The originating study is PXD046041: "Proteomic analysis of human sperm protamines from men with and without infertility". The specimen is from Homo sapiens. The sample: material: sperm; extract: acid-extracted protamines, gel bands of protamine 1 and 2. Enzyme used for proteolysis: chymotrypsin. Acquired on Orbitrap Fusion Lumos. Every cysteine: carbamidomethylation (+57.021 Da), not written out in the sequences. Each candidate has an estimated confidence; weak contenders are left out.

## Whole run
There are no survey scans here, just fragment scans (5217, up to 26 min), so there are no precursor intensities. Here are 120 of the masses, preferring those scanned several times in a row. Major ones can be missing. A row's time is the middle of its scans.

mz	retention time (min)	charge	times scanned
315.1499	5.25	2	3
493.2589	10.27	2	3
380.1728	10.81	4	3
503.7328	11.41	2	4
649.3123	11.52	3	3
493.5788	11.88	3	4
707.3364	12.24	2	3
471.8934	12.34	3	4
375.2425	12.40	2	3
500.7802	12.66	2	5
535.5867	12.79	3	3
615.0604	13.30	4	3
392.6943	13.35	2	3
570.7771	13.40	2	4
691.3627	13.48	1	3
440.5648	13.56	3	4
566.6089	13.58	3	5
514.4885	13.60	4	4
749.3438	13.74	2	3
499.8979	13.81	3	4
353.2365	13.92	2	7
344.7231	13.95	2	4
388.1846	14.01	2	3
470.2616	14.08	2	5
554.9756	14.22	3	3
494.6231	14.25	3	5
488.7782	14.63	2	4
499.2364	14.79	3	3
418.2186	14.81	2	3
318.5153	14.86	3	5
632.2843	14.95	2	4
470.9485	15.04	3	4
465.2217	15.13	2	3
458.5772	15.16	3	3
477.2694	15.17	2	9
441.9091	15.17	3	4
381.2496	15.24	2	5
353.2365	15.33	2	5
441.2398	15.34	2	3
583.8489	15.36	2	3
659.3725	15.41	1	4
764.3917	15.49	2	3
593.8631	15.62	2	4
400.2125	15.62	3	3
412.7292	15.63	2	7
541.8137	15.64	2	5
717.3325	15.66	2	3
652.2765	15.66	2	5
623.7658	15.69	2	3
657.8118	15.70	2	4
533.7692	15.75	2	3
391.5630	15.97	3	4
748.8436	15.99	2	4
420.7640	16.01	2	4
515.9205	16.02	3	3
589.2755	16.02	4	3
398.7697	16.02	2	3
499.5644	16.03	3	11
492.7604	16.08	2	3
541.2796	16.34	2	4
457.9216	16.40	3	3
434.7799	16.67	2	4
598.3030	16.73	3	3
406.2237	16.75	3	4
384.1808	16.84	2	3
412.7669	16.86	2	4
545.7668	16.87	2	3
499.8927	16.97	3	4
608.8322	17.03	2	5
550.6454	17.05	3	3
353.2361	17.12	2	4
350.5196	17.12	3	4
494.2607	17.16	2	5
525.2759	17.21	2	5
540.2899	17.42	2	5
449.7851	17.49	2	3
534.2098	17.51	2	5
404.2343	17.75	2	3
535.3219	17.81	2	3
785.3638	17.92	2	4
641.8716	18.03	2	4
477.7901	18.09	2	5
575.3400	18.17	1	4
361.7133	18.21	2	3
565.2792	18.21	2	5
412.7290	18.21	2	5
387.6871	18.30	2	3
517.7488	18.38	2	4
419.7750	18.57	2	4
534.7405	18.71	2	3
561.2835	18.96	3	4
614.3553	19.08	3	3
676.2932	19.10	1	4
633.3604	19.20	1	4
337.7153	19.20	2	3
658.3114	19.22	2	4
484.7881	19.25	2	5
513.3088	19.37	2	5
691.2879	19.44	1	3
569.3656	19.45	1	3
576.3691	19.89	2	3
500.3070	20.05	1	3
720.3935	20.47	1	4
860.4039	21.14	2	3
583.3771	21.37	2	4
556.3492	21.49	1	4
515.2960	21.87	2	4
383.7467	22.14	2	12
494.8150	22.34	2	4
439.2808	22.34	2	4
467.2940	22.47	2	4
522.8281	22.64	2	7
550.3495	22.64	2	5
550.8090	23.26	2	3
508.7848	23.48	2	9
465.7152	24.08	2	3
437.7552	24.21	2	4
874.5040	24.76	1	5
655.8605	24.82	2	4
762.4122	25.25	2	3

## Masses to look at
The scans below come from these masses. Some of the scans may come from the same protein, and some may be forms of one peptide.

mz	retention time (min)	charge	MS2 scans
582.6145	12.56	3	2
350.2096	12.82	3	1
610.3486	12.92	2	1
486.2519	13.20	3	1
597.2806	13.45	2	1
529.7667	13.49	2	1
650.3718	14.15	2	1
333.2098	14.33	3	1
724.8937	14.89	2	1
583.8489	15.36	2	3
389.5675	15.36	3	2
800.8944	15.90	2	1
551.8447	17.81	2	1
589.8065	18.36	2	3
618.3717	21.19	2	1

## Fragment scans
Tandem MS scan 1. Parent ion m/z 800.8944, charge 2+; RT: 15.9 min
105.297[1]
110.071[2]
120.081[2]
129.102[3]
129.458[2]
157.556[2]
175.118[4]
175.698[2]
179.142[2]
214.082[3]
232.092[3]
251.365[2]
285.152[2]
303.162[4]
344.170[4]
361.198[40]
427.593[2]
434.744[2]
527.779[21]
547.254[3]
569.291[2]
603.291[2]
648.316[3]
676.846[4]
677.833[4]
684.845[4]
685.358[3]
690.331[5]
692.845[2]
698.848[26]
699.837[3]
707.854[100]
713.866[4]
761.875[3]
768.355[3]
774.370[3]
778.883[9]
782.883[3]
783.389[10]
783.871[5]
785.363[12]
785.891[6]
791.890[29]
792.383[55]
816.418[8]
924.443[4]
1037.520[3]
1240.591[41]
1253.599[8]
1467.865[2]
Suggested sequence: SSGVSEIRHTADRW
Reliability: confident, 99%
Source protein: Heat shock protein beta-1 (HSPB1, P04792)
Interpreted peaks:
105.297[1] "?"
110.071[2] "Imm-H"
120.081[2] "?"
129.102[3] "?"
129.458[2] "?"
157.556[2] "?"
175.118[4] "?"
175.698[2] "?"
179.142[2] "?"
214.082[3] "b3-H2O"
232.092[3] "b3"
251.365[2] "?"
285.152[2] "?"
303.162[4] "?"
344.170[4] "y2-NH3"
361.198[40] "y2"
427.593[2] "?"
434.744[2] "?"
527.779[21] "y8(2+)"
547.254[3] "y4"
569.291[2] "?"
603.291[2] "?"
648.316[3] "y5"
676.846[4] "y11-NH3(2+)"
677.833[4] "?"
684.845[4] "?"
685.358[3] "y11(2+)"
690.331[5] "b13-NH3(2+)"
692.845[2] "?"
698.848[26] "b13(2+)"
699.837[3] "?"
707.854[100] "?"
713.866[4] "y12(2+)"
761.875[3] "?"
768.355[3] "?"
774.370[3] "?"
778.883[9] "?"
782.883[3] "?"
783.389[10] "?"
783.871[5] "?"
785.363[12] "y6"
785.891[6] "?"
791.890[29] "parent-H2O(2+)"
792.383[55] "parent-NH3(2+)"
816.418[8] "b8"
924.443[4] "y7-NH3"
1037.520[3] "?"
1240.591[41] "b12"
1253.599[8] "y10-NH3"
1467.865[2] "?"

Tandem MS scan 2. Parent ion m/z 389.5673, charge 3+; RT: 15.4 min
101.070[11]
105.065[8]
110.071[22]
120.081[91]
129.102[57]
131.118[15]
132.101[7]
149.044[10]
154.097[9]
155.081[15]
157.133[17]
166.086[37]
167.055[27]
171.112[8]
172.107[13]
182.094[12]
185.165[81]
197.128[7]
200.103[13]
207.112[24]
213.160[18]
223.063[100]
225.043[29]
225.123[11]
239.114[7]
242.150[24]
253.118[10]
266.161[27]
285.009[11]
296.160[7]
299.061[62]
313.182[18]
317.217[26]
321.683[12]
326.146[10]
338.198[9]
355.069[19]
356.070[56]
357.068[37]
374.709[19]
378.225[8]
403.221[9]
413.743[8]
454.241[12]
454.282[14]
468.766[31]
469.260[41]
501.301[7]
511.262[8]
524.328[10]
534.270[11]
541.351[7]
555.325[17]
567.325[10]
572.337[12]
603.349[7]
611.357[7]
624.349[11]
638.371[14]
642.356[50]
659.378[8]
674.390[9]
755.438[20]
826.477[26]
Suggested sequence: VLQAISTHKGL
Reliability: confident, 99%
Source protein: Testis-specific H1 histone (H1-7, Q75WM6)
Interpreted peaks:
101.070[11] "Imm-Q"
105.065[8] "?"
110.071[22] "Imm-H"
120.081[91] "?"
129.102[57] "?"
131.118[15] "?"
132.101[7] "y1"
149.044[10] "?"
154.097[9] "?"
155.081[15] "?"
157.133[17] "?"
166.086[37] "?"
167.055[27] "?"
171.112[8] "y2-H2O"
172.107[13] "?"
182.094[12] "?"
185.165[81] "a2"
197.128[7] "?"
200.103[13] "?"
207.112[24] "?"
213.160[18] "b2"
223.063[100] "?"
225.043[29] "?"
225.123[11] "?"
239.114[7] "?"
242.150[24] "?"
253.118[10] "?"
266.161[27] "?"
285.009[11] "?"
296.160[7] "?"
299.061[62] "?"
313.182[18] "?"
317.217[26] "y3"
321.683[12] "y6(2+)"
326.146[10] "internal-STH"
338.198[9] "?"
355.069[19] "?"
356.070[56] "?"
357.068[37] "?"
374.709[19] "?"
378.225[8] "y7(2+)"
403.221[9] "?"
413.743[8] "y8(2+)"
454.241[12] "internal-STHK"
454.282[14] "y4"
468.766[31] "y9-H2O(2+)"
469.260[41] "y9-NH3(2+)"
501.301[7] "?"
511.262[8] "?"
524.328[10] "?"
534.270[11] "?"
541.351[7] "?"
555.325[17] "y5"
567.325[10] "?"
572.337[12] "?"
603.349[7] "?"
611.357[7] "?"
624.349[11] "y6-H2O"
638.371[14] "?"
642.356[50] "y6"
659.378[8] "?"
674.390[9] "?"
755.438[20] "y7"
826.477[26] "y8"

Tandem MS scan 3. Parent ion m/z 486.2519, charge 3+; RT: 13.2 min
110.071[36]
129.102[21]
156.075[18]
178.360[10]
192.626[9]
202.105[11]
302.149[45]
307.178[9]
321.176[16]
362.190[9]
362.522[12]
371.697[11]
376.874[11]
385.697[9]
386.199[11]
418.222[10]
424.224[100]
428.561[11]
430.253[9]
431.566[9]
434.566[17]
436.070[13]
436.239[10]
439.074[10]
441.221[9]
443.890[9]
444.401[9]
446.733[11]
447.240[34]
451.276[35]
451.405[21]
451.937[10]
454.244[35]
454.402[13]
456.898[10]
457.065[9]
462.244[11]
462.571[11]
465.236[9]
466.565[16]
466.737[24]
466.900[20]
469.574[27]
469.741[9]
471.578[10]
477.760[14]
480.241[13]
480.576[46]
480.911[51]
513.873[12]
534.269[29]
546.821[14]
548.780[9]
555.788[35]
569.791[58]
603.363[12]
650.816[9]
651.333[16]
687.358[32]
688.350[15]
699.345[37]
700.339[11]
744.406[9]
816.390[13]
Suggested sequence: RARQEEGTRAPW
Reliability: leaning, 80%
Source protein: Testis-specific H1 histone (H1-7, Q75WM6), if the peptide is right
Interpreted peaks:
110.071[36] "?"
129.102[21] "?"
156.075[18] "?"
178.360[10] "?"
192.626[9] "b3(2+)"
202.105[11] "?"
302.149[45] "y2"
307.178[9] "?"
321.176[16] "b5(2+)"
362.190[9] "?"
362.522[12] "?"
371.697[11] "?"
376.874[11] "?"
385.697[9] "b6(2+)"
386.199[11] "?"
418.222[10] "?"
424.224[100] "?"
428.561[11] "?"
430.253[9] "?"
431.566[9] "?"
434.566[17] "?"
436.070[13] "?"
436.239[10] "?"
439.074[10] "?"
441.221[9] "?"
443.890[9] "?"
444.401[9] "?"
446.733[11] "?"
447.240[34] "?"
451.276[35] "?"
451.405[21] "?"
451.937[10] "?"
454.244[35] "?"
454.402[13] "?"
456.898[10] "?"
457.065[9] "?"
462.244[11] "?"
462.571[11] "?"
465.236[9] "?"
466.565[16] "?"
466.737[24] "?"
466.900[20] "?"
469.574[27] "?"
469.741[9] "?"
471.578[10] "?"
477.760[14] "?"
480.241[13] "parent-H2O(3+)"
480.576[46] "parent-NH3(3+)"
480.911[51] "parent-NH3(3+) M+1"
513.873[12] "?"
534.269[29] "b9-NH3(2+)"
546.821[14] "?"
548.780[9] "?"
555.788[35] "?"
569.791[58] "b10-NH3(2+)"
603.363[12] "?"
650.816[9] "y11(2+)"
651.333[16] "?"
687.358[32] "y6"
688.350[15] "?"
699.345[37] "?"
700.339[11] "?"
744.406[9] "?"
816.390[13] "y7"

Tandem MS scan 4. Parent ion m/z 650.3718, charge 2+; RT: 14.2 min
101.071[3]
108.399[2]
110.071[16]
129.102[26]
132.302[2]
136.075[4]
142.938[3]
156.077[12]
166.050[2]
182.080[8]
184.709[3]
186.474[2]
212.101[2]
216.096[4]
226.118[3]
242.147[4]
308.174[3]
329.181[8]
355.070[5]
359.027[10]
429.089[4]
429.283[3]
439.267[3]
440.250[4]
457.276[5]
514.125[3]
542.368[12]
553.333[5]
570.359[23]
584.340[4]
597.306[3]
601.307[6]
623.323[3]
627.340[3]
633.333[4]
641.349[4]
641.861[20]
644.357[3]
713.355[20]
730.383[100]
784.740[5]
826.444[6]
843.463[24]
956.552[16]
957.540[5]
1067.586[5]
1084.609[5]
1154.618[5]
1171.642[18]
Suggested sequence: KSQLLPVGRTSN
Reliability: confident, 99%
Source protein: Sperm equatorial segment protein 1 (SPESP1, Q6UW49)
Interpreted peaks:
101.071[3] "Imm-Q"
108.399[2] "?"
110.071[16] "?"
129.102[26] "?"
132.302[2] "?"
136.075[4] "?"
142.938[3] "?"
156.077[12] "?"
166.050[2] "?"
182.080[8] "?"
184.709[3] "?"
186.474[2] "?"
212.101[2] "?"
216.096[4] "internal-SQ"
226.118[3] "?"
242.147[4] "internal-QL"
308.174[3] "?"
329.181[8] "internal-SQL"
355.070[5] "?"
359.027[10] "?"
429.089[4] "?"
429.283[3] "a4"
439.267[3] "b4-H2O"
440.250[4] "b4-NH3"
457.276[5] "b4"
514.125[3] "?"
542.368[12] "a5"
553.333[5] "b5-NH3"
570.359[23] "b5"
584.340[4] "b11(2+)"
597.306[3] "?"
601.307[6] "?"
623.323[3] "?"
627.340[3] "?"
633.333[4] "y6"
641.349[4] "?"
641.861[20] "parent-NH3(2+)"
644.357[3] "?"
713.355[20] "y7-NH3"
730.383[100] "y7"
784.740[5] "?"
826.444[6] "y8-NH3"
843.463[24] "y8"
956.552[16] "y9"
957.540[5] "?"
1067.586[5] "y10-NH3"
1084.609[5] "y10"
1154.618[5] "y11-NH3"
1171.642[18] "y11"

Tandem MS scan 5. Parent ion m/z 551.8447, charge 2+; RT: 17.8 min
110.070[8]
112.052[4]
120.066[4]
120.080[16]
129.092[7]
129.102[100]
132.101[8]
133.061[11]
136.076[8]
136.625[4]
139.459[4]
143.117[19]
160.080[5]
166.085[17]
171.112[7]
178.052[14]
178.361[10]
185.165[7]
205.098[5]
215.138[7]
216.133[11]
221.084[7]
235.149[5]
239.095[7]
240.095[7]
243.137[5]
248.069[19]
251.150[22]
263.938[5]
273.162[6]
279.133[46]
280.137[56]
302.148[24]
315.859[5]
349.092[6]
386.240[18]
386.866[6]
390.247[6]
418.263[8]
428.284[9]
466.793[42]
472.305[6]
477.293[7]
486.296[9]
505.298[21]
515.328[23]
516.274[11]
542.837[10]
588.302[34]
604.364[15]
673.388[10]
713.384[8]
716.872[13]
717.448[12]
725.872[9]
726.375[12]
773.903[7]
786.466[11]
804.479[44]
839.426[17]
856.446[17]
Suggested sequence: GLKSLVSKGTL
Reliability: leaning, 75%
Other possibilities: GIKSLVSKGTL (doubtful, 25%)
Mass alone cannot separate the I and L versions.
Source protein: Histone H1.2 (H1-2, P16403) (or a close relative)
Interpreted peaks (best match):
110.070[8] "?"
112.052[4] "?"
120.066[4] "?"
120.080[16] "?"
129.092[7] "?"
129.102[100] "?"
132.101[8] "y1"
133.061[11] "?"
136.076[8] "?"
136.625[4] "?"
139.459[4] "?"
143.117[19] "a2"
160.080[5] "?"
166.085[17] "?"
171.112[7] "b2"
178.052[14] "?"
178.361[10] "?"
185.165[7] "?"
205.098[5] "?"
215.138[7] "y2-H2O"
216.133[11] "?"
221.084[7] "?"
235.149[5] "?"
239.095[7] "?"
240.095[7] "?"
243.137[5] "?"
248.069[19] "?"
251.150[22] "?"
263.938[5] "?"
273.162[6] "?"
279.133[46] "?"
280.137[56] "?"
302.148[24] "?"
315.859[5] "?"
349.092[6] "?"
386.240[18] "b4"
386.866[6] "?"
390.247[6] "?"
418.263[8] "y4"
428.284[9] "internal-KSLV"
466.793[42] "y9(2+)"
472.305[6] "?"
477.293[7] "b10-H2O(2+)"
486.296[9] "b10(2+)"
505.298[21] "y5"
515.328[23] "?"
516.274[11] "?"
542.837[10] "parent-H2O(2+)"
588.302[34] "?"
604.364[15] "y6"
673.388[10] "?"
713.384[8] "?"
716.872[13] "?"
717.448[12] "y7"
725.872[9] "?"
726.375[12] "?"
773.903[7] "?"
786.466[11] "y8-H2O"
804.479[44] "y8"
839.426[17] "?"
856.446[17] "?"

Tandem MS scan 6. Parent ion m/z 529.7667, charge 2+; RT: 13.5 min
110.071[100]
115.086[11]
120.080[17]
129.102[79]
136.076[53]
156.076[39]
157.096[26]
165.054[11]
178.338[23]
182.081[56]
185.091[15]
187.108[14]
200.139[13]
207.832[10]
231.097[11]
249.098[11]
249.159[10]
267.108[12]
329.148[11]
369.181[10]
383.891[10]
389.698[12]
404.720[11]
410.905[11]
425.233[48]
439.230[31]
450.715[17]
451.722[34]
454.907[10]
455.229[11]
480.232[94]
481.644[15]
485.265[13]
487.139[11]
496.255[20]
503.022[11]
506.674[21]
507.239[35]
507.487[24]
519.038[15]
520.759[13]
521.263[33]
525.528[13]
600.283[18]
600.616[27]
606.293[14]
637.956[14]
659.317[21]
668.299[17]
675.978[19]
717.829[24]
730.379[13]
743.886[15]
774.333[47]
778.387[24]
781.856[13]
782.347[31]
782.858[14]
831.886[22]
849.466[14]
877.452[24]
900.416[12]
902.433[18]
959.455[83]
Suggested sequence: VGKDRSSFY
Reliability: confident, 99%
Source protein: Profilin-1 (PFN1, P07737)
Interpreted peaks:
110.071[100] "?"
115.086[11] "?"
120.080[17] "Imm-F"
129.102[79] "a2"
136.076[53] "Imm-Y"
156.076[39] "?"
157.096[26] "b2"
165.054[11] "?"
178.338[23] "?"
182.081[56] "y1"
185.091[15] "?"
187.108[14] "?"
200.139[13] "?"
207.832[10] "?"
231.097[11] "?"
249.098[11] "?"
249.159[10] "?"
267.108[12] "?"
329.148[11] "y2"
369.181[10] "?"
383.891[10] "?"
389.698[12] "?"
404.720[11] "?"
410.905[11] "?"
425.233[48] "?"
439.230[31] "b8(2+)"
450.715[17] "?"
451.722[34] "y7(2+)"
454.907[10] "?"
455.229[11] "?"
480.232[94] "y8(2+)"
481.644[15] "?"
485.265[13] "?"
487.139[11] "?"
496.255[20] "?"
503.022[11] "?"
506.674[21] "?"
507.239[35] "?"
507.487[24] "?"
519.038[15] "?"
520.759[13] "parent-H2O(2+)"
521.263[33] "?"
525.528[13] "?"
600.283[18] "?"
600.616[27] "?"
606.293[14] "?"
637.956[14] "?"
659.317[21] "y5"
668.299[17] "?"
675.978[19] "?"
717.829[24] "?"
730.379[13] "b7"
743.886[15] "?"
774.333[47] "y6"
778.387[24] "?"
781.856[13] "?"
782.347[31] "?"
782.858[14] "?"
831.886[22] "?"
849.466[14] "?"
877.452[24] "b8"
900.416[12] "?"
902.433[18] "y7"
959.455[83] "y8"

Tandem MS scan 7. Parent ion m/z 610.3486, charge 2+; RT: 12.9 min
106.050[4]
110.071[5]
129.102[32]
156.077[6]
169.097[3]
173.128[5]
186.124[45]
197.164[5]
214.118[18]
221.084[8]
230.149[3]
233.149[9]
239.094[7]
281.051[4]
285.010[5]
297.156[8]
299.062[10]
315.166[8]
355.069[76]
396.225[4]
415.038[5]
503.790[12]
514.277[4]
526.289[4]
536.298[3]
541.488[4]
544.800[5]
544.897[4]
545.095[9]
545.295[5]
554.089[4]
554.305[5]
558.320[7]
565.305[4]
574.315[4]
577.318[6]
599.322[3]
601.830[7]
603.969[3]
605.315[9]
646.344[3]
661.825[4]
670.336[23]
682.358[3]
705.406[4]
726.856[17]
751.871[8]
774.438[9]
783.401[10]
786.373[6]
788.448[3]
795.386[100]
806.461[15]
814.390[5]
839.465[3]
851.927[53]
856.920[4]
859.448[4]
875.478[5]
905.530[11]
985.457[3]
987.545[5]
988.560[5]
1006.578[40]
Suggested sequence: NVTVTKTDKTL
Reliability: confident, 99%
Source protein: Profilin-1 (PFN1, P07737)
Interpreted peaks:
106.050[4] "?"
110.071[5] "?"
129.102[32] "?"
156.077[6] "?"
169.097[3] "?"
173.128[5] "?"
186.124[45] "a2"
197.164[5] "?"
214.118[18] "b2"
221.084[8] "?"
230.149[3] "?"
233.149[9] "y2"
239.094[7] "?"
281.051[4] "?"
285.010[5] "?"
297.156[8] "b3-H2O"
299.062[10] "?"
315.166[8] "b3"
355.069[76] "?"
396.225[4] "b4-H2O"
415.038[5] "?"
503.790[12] "y9(2+)"
514.277[4] "?"
526.289[4] "?"
536.298[3] "?"
541.488[4] "?"
544.800[5] "b10(2+)"
544.897[4] "?"
545.095[9] "?"
545.295[5] "?"
554.089[4] "?"
554.305[5] "?"
558.320[7] "?"
565.305[4] "?"
574.315[4] "?"
577.318[6] "y5"
599.322[3] "?"
601.830[7] "parent-NH3(2+)"
603.969[3] "?"
605.315[9] "?"
646.344[3] "?"
661.825[4] "?"
670.336[23] "?"
682.358[3] "?"
705.406[4] "?"
726.856[17] "?"
751.871[8] "?"
774.438[9] "?"
783.401[10] "?"
786.373[6] "?"
788.448[3] "y7-H2O"
795.386[100] "?"
806.461[15] "y7"
814.390[5] "?"
839.465[3] "?"
851.927[53] "?"
856.920[4] "?"
859.448[4] "b8"
875.478[5] "?"
905.530[11] "y8"
985.457[3] "?"
987.545[5] "b9"
988.560[5] "y9-H2O"
1006.578[40] "y9"

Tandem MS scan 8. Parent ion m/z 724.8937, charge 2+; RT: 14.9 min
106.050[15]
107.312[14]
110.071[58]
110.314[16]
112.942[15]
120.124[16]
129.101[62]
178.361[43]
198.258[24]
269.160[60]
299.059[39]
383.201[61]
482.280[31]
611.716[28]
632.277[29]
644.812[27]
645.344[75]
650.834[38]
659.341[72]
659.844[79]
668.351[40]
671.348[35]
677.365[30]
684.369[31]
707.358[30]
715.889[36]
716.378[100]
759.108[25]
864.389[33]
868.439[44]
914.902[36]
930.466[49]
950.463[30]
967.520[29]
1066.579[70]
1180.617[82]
Suggested sequence: RAKYPHDVVNHL
Reliability: confident, 99%
Source protein: Sperm acrosome-associated protein 9 (SPACA9, Q96E40)
Interpreted peaks:
106.050[15] "?"
107.312[14] "?"
110.071[58] "Imm-H"
110.314[16] "?"
112.942[15] "?"
120.124[16] "?"
129.101[62] "?"
178.361[43] "?"
198.258[24] "?"
269.160[60] "y2"
299.059[39] "?"
383.201[61] "y3"
482.280[31] "y4"
611.716[28] "?"
632.277[29] "?"
644.812[27] "?"
645.344[75] "?"
650.834[38] "b11-NH3(2+)"
659.341[72] "b11(2+)"
659.844[79] "b11(2+) M+1"
668.351[40] "?"
671.348[35] "?"
677.365[30] "?"
684.369[31] "?"
707.358[30] "?"
715.889[36] "parent-H2O(2+)"
716.378[100] "parent-NH3(2+)"
759.108[25] "?"
864.389[33] "?"
868.439[44] "b7"
914.902[36] "?"
930.466[49] "y8"
950.463[30] "?"
967.520[29] "b8"
1066.579[70] "b9"
1180.617[82] "b10"

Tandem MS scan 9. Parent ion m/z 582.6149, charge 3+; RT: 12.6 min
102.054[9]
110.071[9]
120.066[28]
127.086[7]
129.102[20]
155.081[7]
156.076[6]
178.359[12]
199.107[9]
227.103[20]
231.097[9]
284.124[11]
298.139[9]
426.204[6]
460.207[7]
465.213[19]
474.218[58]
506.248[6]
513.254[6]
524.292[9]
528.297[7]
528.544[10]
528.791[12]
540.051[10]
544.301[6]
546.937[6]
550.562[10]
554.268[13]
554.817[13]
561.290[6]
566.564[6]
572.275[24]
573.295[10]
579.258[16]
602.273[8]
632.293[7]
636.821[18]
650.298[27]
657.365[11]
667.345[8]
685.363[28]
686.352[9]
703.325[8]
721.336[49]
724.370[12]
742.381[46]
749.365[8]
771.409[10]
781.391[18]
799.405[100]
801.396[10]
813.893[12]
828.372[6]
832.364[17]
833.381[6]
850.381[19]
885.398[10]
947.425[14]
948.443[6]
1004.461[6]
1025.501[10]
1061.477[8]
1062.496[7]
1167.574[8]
Suggested sequence: ESRAQLGGPEAAKSDET
Reliability: confident, 99%
Source protein: Heat shock protein beta-1 (HSPB1, P04792)
Interpreted peaks:
102.054[9] "a1"
110.071[9] "?"
120.066[28] "y1"
127.086[7] "internal-GP-CO"
129.102[20] "?"
155.081[7] "internal-GP"
156.076[6] "?"
178.359[12] "?"
199.107[9] "internal-PE-CO"
227.103[20] "internal-PE"
231.097[9] "y2-H2O"
284.124[11] "internal-GPE"
298.139[9] "internal-PEA"
426.204[6] "b4-H2O"
460.207[7] "internal-KSDE"
465.213[19] "y9-H2O(2+)"
474.218[58] "y9(2+)"
506.248[6] "?"
513.254[6] "b10(2+)"
524.292[9] "?"
528.297[7] "?"
528.544[10] "?"
528.791[12] "?"
540.051[10] "?"
544.301[6] "?"
546.937[6] "?"
550.562[10] "?"
554.268[13] "b5-H2O"
554.817[13] "?"
561.290[6] "?"
566.564[6] "?"
572.275[24] "b5"
573.295[10] "?"
579.258[16] "y5"
602.273[8] "?"
632.293[7] "y6-H2O"
636.821[18] "?"
650.298[27] "y6"
657.365[11] "a6"
667.345[8] "b6-H2O"
685.363[28] "b6"
686.352[9] "?"
703.325[8] "y7-H2O"
721.336[49] "y7"
724.370[12] "b7-H2O"
742.381[46] "b7"
749.365[8] "b15(2+)"
771.409[10] "a8"
781.391[18] "b8-H2O"
799.405[100] "b8"
801.396[10] "?"
813.893[12] "b16(2+)"
828.372[6] "?"
832.364[17] "y8-H2O"
833.381[6] "?"
850.381[19] "y8"
885.398[10] "?"
947.425[14] "y9"
948.443[6] "?"
1004.461[6] "y10"
1025.501[10] "b10"
1061.477[8] "y11"
1062.496[7] "?"
1167.574[8] "b12"

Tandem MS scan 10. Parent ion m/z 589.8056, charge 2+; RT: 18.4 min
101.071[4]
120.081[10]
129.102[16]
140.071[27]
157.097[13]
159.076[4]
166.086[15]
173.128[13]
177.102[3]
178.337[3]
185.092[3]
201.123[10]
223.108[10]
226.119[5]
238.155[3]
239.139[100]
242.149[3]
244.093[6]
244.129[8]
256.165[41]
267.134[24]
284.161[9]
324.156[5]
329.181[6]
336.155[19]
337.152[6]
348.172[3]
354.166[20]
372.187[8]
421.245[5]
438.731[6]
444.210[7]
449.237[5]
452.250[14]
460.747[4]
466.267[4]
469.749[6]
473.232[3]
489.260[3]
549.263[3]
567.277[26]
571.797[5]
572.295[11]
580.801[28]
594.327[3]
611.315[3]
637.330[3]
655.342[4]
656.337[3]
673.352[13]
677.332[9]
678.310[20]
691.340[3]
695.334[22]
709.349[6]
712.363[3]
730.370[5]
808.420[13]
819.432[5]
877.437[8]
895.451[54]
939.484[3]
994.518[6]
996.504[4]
Suggested sequence: PSVAPSSTGKTF
Reliability: leaning, 65%
Source protein: NADH dehydrogenase [ubiquinone] 1 alpha subcomplex assembly factor 2 (NDUFAF2, Q8N183), if the peptide is right
Interpreted peaks:
101.071[4] "?"
120.081[10] "Imm-F"
129.102[16] "?"
140.071[27] "?"
157.097[13] "a2"
159.076[4] "?"
166.086[15] "y1"
173.128[13] "?"
177.102[3] "?"
178.337[3] "?"
185.092[3] "b2"
201.123[10] "?"
223.108[10] "?"
226.119[5] "?"
238.155[3] "?"
239.139[100] "?"
242.149[3] "?"
244.093[6] "?"
244.129[8] "?"
256.165[41] "a3"
267.134[24] "y2"
284.161[9] "b3"
324.156[5] "?"
329.181[6] "?"
336.155[19] "?"
337.152[6] "?"
348.172[3] "?"
354.166[20] "?"
372.187[8] "?"
421.245[5] "?"
438.731[6] "?"
444.210[7] "?"
449.237[5] "?"
452.250[14] "b5"
460.747[4] "?"
466.267[4] "?"
469.749[6] "?"
473.232[3] "?"
489.260[3] "?"
549.263[3] "?"
567.277[26] "?"
571.797[5] "?"
572.295[11] "?"
580.801[28] "parent-H2O(2+)"
594.327[3] "?"
611.315[3] "?"
637.330[3] "?"
655.342[4] "?"
656.337[3] "?"
673.352[13] "?"
677.332[9] "?"
678.310[20] "?"
691.340[3] "?"
695.334[22] "?"
709.349[6] "b8-H2O"
712.363[3] "?"
730.370[5] "?"
808.420[13] "?"
819.432[5] "?"
877.437[8] "y9-H2O"
895.451[54] "y9"
939.484[3] "?"
994.518[6] "y10"
996.504[4] "b11-NH3"

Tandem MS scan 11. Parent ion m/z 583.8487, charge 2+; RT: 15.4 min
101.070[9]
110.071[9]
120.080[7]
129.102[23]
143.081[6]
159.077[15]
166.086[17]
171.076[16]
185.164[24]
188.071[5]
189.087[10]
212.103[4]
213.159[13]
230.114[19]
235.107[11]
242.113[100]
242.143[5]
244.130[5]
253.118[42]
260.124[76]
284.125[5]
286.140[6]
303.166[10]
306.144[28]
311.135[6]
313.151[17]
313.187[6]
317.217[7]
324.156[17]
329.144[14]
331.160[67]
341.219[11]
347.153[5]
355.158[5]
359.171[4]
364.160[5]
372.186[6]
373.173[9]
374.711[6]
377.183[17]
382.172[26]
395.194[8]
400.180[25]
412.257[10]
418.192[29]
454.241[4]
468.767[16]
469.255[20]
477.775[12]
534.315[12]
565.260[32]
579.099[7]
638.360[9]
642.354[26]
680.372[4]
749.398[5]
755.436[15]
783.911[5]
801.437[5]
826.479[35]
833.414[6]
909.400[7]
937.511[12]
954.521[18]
Same neutral mass as scan 2, at another charge and at about the same time. The peaks in common include that scan's b2, y3, y6, y7 and y8.
Suggested sequence: VLQAISTHKGL
Reliability: confident, 99%
Source protein: Testis-specific H1 histone (H1-7, Q75WM6)
Interpreted peaks:
101.070[9] "Imm-Q"
110.071[9] "Imm-H"
120.080[7] "?"
129.102[23] "?"
143.081[6] "?"
159.077[15] "?"
166.086[17] "?"
171.076[16] "?"
185.164[24] "a2"
188.071[5] "?"
189.087[10] "?"
212.103[4] "?"
213.159[13] "b2"
230.114[19] "?"
235.107[11] "?"
242.113[100] "?"
242.143[5] "?"
244.130[5] "?"
253.118[42] "?"
260.124[76] "?"
284.125[5] "?"
286.140[6] "?"
303.166[10] "?"
306.144[28] "?"
311.135[6] "?"
313.151[17] "?"
313.187[6] "internal-LQA"
317.217[7] "y3"
324.156[17] "?"
329.144[14] "?"
331.160[67] "?"
341.219[11] "b3"
347.153[5] "?"
355.158[5] "?"
359.171[4] "?"
364.160[5] "?"
372.186[6] "?"
373.173[9] "?"
374.711[6] "?"
377.183[17] "?"
382.172[26] "?"
395.194[8] "?"
400.180[25] "?"
412.257[10] "b4"
418.192[29] "?"
454.241[4] "internal-STHK"
468.767[16] "y9-H2O(2+)"
469.255[20] "y9-NH3(2+)"
477.775[12] "y9(2+)"
534.315[12] "y10(2+)"
565.260[32] "?"
579.099[7] "?"
638.360[9] "?"
642.354[26] "y6"
680.372[4] "?"
749.398[5] "?"
755.436[15] "y7"
783.911[5] "?"
801.437[5] "?"
826.479[35] "y8"
833.414[6] "?"
909.400[7] "?"
937.511[12] "y9-NH3"
954.521[18] "y9"

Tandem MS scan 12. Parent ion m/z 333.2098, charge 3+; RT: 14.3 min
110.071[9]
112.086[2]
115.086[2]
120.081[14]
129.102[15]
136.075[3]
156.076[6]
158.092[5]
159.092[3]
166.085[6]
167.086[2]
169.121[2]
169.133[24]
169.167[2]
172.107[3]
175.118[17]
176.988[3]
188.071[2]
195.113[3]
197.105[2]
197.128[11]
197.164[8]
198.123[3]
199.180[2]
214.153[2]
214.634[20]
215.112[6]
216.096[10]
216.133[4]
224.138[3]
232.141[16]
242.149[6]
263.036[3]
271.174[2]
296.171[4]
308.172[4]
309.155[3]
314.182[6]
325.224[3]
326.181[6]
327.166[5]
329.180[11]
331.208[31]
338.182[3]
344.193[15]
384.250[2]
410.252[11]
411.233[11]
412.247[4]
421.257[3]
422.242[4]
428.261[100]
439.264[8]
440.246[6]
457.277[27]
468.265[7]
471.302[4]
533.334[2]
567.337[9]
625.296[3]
Relative to scan 4, this peptide measures about 302.12 Da lighter. Recurring here: scan 4's b4. Shifted by that mass: scan 4's y6 to 331.208 (y3 here), y7 to 428.261 (y4 here).
Suggested sequence: KSQLLPVGR
Reliability: confident, 99%
Source protein: Sperm equatorial segment protein 1 (SPESP1, Q6UW49)
Interpreted peaks:
110.071[9] "?"
112.086[2] "Imm-R-NH3"
115.086[2] "?"
120.081[14] "?"
129.102[15] "?"
136.075[3] "?"
156.076[6] "?"
158.092[5] "y1-NH3"
159.092[3] "?"
166.085[6] "?"
167.086[2] "?"
169.121[2] "?"
169.133[24] "internal-PV-CO"
169.167[2] "?"
172.107[3] "?"
175.118[17] "y1"
176.988[3] "?"
188.071[2] "?"
195.113[3] "?"
197.105[2] "?"
197.128[11] "internal-PV"
197.164[8] "?"
198.123[3] "b2-H2O"
199.180[2] "?"
214.153[2] "internal-QL-CO"
214.634[20] "y4(2+)"
215.112[6] "y2-NH3"
216.096[10] "internal-SQ"
216.133[4] "b2"
224.138[3] "?"
232.141[16] "y2"
242.149[6] "internal-QL"
263.036[3] "?"
271.174[2] "y5(2+)"
296.171[4] "?"
308.172[4] "?"
309.155[3] "?"
314.182[6] "y3-NH3"
325.224[3] "?"
326.181[6] "b3-H2O"
327.166[5] "b3-NH3"
329.180[11] "internal-SQL"
331.208[31] "y3"
338.182[3] "?"
344.193[15] "b3"
384.250[2] "?"
410.252[11] "y4-H2O"
411.233[11] "y4-NH3"
412.247[4] "?"
421.257[3] "?"
422.242[4] "?"
428.261[100] "y4"
439.264[8] "b4-H2O"
440.246[6] "b4-NH3"
457.277[27] "b4"
468.265[7] "?"
471.302[4] "?"
533.334[2] "?"
567.337[9] "?"
625.296[3] "?"

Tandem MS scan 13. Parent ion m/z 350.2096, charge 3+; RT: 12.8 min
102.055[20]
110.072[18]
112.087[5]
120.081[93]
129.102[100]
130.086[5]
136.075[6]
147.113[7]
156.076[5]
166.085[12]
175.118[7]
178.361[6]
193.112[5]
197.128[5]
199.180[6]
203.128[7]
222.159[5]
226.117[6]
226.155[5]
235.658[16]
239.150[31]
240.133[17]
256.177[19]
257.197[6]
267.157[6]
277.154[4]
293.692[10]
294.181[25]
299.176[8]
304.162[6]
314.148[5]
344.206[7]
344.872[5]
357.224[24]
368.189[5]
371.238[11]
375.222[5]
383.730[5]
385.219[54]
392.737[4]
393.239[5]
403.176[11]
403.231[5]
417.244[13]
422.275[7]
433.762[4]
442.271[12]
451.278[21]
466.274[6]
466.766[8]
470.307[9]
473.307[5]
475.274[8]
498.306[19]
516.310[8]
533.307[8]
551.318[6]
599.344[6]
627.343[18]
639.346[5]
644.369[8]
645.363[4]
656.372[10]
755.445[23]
Suggested sequence: VRELEKKF
Reliability: confident, 99%
Source protein: Small ribosomal subunit protein eS7 (RPS7, P62081)
Interpreted peaks:
102.055[20] "Imm-E"
110.072[18] "?"
112.087[5] "Imm-R-NH3"
120.081[93] "b2-NH3(2+)"
129.102[100] "?"
130.086[5] "?"
136.075[6] "?"
147.113[7] "?"
156.076[5] "?"
166.085[12] "y1"
175.118[7] "?"
178.361[6] "?"
193.112[5] "b3(2+)"
197.128[5] "?"
199.180[6] "?"
203.128[7] "y3-NH3(2+)"
222.159[5] "?"
226.117[6] "?"
226.155[5] "?"
235.658[16] "?"
239.150[31] "b2-NH3"
240.133[17] "?"
256.177[19] "b2"
257.197[6] "internal-KK"
267.157[6] "y4-H2O(2+)"
277.154[4] "y2-NH3"
293.692[10] "?"
294.181[25] "y2"
299.176[8] "?"
304.162[6] "?"
314.148[5] "?"
344.206[7] "parent-H2O(3+)"
344.872[5] "?"
357.224[24] "a3"
368.189[5] "b3-NH3"
371.238[11] "?"
375.222[5] "?"
383.730[5] "?"
385.219[54] "b3"
392.737[4] "?"
393.239[5] "?"
403.176[11] "?"
403.231[5] "?"
417.244[13] "?"
422.275[7] "y3"
433.762[4] "b7-NH3(2+)"
442.271[12] "b7(2+)"
451.278[21] "?"
466.274[6] "y7-H2O(2+)"
466.766[8] "y7-NH3(2+)"
470.307[9] "a4"
473.307[5] "?"
475.274[8] "y7(2+)"
498.306[19] "b4"
516.310[8] "?"
533.307[8] "y4-H2O"
551.318[6] "y4"
599.344[6] "?"
627.343[18] "b5"
639.346[5] "?"
644.369[8] "?"
645.363[4] "?"
656.372[10] "?"
755.445[23] "b6"

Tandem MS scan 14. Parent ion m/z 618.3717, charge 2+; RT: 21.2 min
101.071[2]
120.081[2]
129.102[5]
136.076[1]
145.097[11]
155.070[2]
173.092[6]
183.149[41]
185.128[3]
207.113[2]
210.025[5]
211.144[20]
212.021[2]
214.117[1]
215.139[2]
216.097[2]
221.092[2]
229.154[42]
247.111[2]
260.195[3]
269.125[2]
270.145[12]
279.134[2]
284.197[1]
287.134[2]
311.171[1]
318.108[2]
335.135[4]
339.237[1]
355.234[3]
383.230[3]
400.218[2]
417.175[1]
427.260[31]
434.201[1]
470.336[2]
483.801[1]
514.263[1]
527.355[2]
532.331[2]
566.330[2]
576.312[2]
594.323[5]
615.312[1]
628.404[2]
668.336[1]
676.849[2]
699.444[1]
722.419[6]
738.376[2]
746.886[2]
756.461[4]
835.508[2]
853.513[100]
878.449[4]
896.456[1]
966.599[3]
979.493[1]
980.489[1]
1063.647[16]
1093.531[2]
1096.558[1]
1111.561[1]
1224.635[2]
Suggested sequence: TAPIPGATGPIKL
Reliability: confident, 99%
Source protein: Testis-expressed basic protein 1 (TSBP1, Q5SRN2)
Interpreted peaks:
101.071[2] "?"
120.081[2] "?"
129.102[5] "?"
136.076[1] "?"
145.097[11] "a2"
155.070[2] "?"
173.092[6] "b2"
183.149[41] "internal-PI-CO"
185.128[3] "?"
207.113[2] "?"
210.025[5] "?"
211.144[20] "internal-PI"
212.021[2] "?"
214.117[1] "?"
215.139[2] "?"
216.097[2] "?"
221.092[2] "?"
229.154[42] "?"
247.111[2] "?"
260.195[3] "y2"
269.125[2] "?"
270.145[12] "b3"
279.134[2] "?"
284.197[1] "?"
287.134[2] "internal-GATG"
311.171[1] "?"
318.108[2] "?"
335.135[4] "?"
339.237[1] "internal-PIK"
355.234[3] "a4"
383.230[3] "b4"
400.218[2] "?"
417.175[1] "?"
427.260[31] "y9(2+)"
434.201[1] "?"
470.336[2] "y4"
483.801[1] "y10(2+)"
514.263[1] "?"
527.355[2] "y5"
532.331[2] "y11(2+)"
566.330[2] "?"
576.312[2] "?"
594.323[5] "?"
615.312[1] "?"
628.404[2] "y6"
668.336[1] "?"
676.849[2] "?"
699.444[1] "y7"
722.419[6] "?"
738.376[2] "?"
746.886[2] "?"
756.461[4] "y8"
835.508[2] "y9-H2O"
853.513[100] "y9"
878.449[4] "?"
896.456[1] "?"
966.599[3] "y10"
979.493[1] "?"
980.489[1] "?"
1063.647[16] "y11"
1093.531[2] "?"
1096.558[1] "?"
1111.561[1] "?"
1224.635[2] "?"

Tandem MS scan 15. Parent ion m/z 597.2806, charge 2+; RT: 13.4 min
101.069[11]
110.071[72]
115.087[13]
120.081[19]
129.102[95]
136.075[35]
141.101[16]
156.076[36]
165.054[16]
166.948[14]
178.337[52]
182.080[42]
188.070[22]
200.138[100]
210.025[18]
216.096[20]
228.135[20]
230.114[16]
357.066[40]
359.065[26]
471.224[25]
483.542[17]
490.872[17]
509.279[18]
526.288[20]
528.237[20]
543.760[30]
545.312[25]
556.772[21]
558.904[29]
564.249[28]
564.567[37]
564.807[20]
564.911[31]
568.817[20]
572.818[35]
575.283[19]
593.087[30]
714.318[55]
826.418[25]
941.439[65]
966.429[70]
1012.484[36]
Suggested sequence: NIARNEQDAY
Reliability: leaning, 80%
Source protein: Acetyl-CoA acetyltransferase, mitochondrial (ACAT1, P24752), if the peptide is right
Interpreted peaks:
101.069[11] "?"
110.071[72] "?"
115.087[13] "?"
120.081[19] "?"
129.102[95] "?"
136.075[35] "Imm-Y"
141.101[16] "?"
156.076[36] "?"
165.054[16] "?"
166.948[14] "?"
178.337[52] "?"
182.080[42] "y1"
188.070[22] "?"
200.138[100] "a2"
210.025[18] "?"
216.096[20] "?"
228.135[20] "b2"
230.114[16] "?"
357.066[40] "?"
359.065[26] "?"
471.224[25] "b8(2+)"
483.542[17] "?"
490.872[17] "?"
509.279[18] "?"
526.288[20] "?"
528.237[20] "?"
543.760[30] "?"
545.312[25] "?"
556.772[21] "?"
558.904[29] "?"
564.249[28] "?"
564.567[37] "?"
564.807[20] "?"
564.911[31] "?"
568.817[20] "?"
572.818[35] "?"
575.283[19] "?"
593.087[30] "?"
714.318[55] "?"
826.418[25] "b7"
941.439[65] "b8"
966.429[70] "y8"
1012.484[36] "b9"

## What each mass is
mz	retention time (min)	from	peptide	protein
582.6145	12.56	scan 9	ESRAQLGGPEAAKSDET	HSPB1
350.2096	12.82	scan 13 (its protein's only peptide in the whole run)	VRELEKKF	RPS7 (rests on one peptide)
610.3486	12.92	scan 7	NVTVTKTDKTL	PFN1
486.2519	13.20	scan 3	RARQEEGTRAPW (uncertain)	H1-7, if the peptide is right
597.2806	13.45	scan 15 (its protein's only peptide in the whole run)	NIARNEQDAY (uncertain)	ACAT1, if the peptide is right (rests on one peptide)
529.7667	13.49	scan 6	VGKDRSSFY	PFN1
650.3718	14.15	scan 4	KSQLLPVGRTSN	SPESP1
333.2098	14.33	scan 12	KSQLLPVGR	SPESP1
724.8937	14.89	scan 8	RAKYPHDVVNHL	SPACA9
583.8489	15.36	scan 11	VLQAISTHKGL	H1-7
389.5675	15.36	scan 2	VLQAISTHKGL	H1-7
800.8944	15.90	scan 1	SSGVSEIRHTADRW	HSPB1
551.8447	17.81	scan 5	GLKSLVSKGTL (I or L uncertain)	H1-2 (or a close relative)
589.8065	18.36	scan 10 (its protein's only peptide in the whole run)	PSVAPSSTGKTF (uncertain)	NDUFAF2, if the peptide is right (rests on one peptide)
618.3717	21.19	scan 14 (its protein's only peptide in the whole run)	TAPIPGATGPIKL	TSBP1 (rests on one peptide)

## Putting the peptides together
- Scans 1 and 9: 2 peptides of Heat shock protein beta-1 (HSPB1, P04792). These scans cover residues 82-95 and 186-202 of its 205 residues.
- Scans 4 and 12: 2 peptides of Sperm equatorial segment protein 1 (SPESP1, Q6UW49). These scans cover residues 280-291 of its 350 residues.
- Scans 6 and 7: 2 peptides of Profilin-1 (PFN1, P07737). These scans cover residues 52-60 and 100-110 of its 140 residues.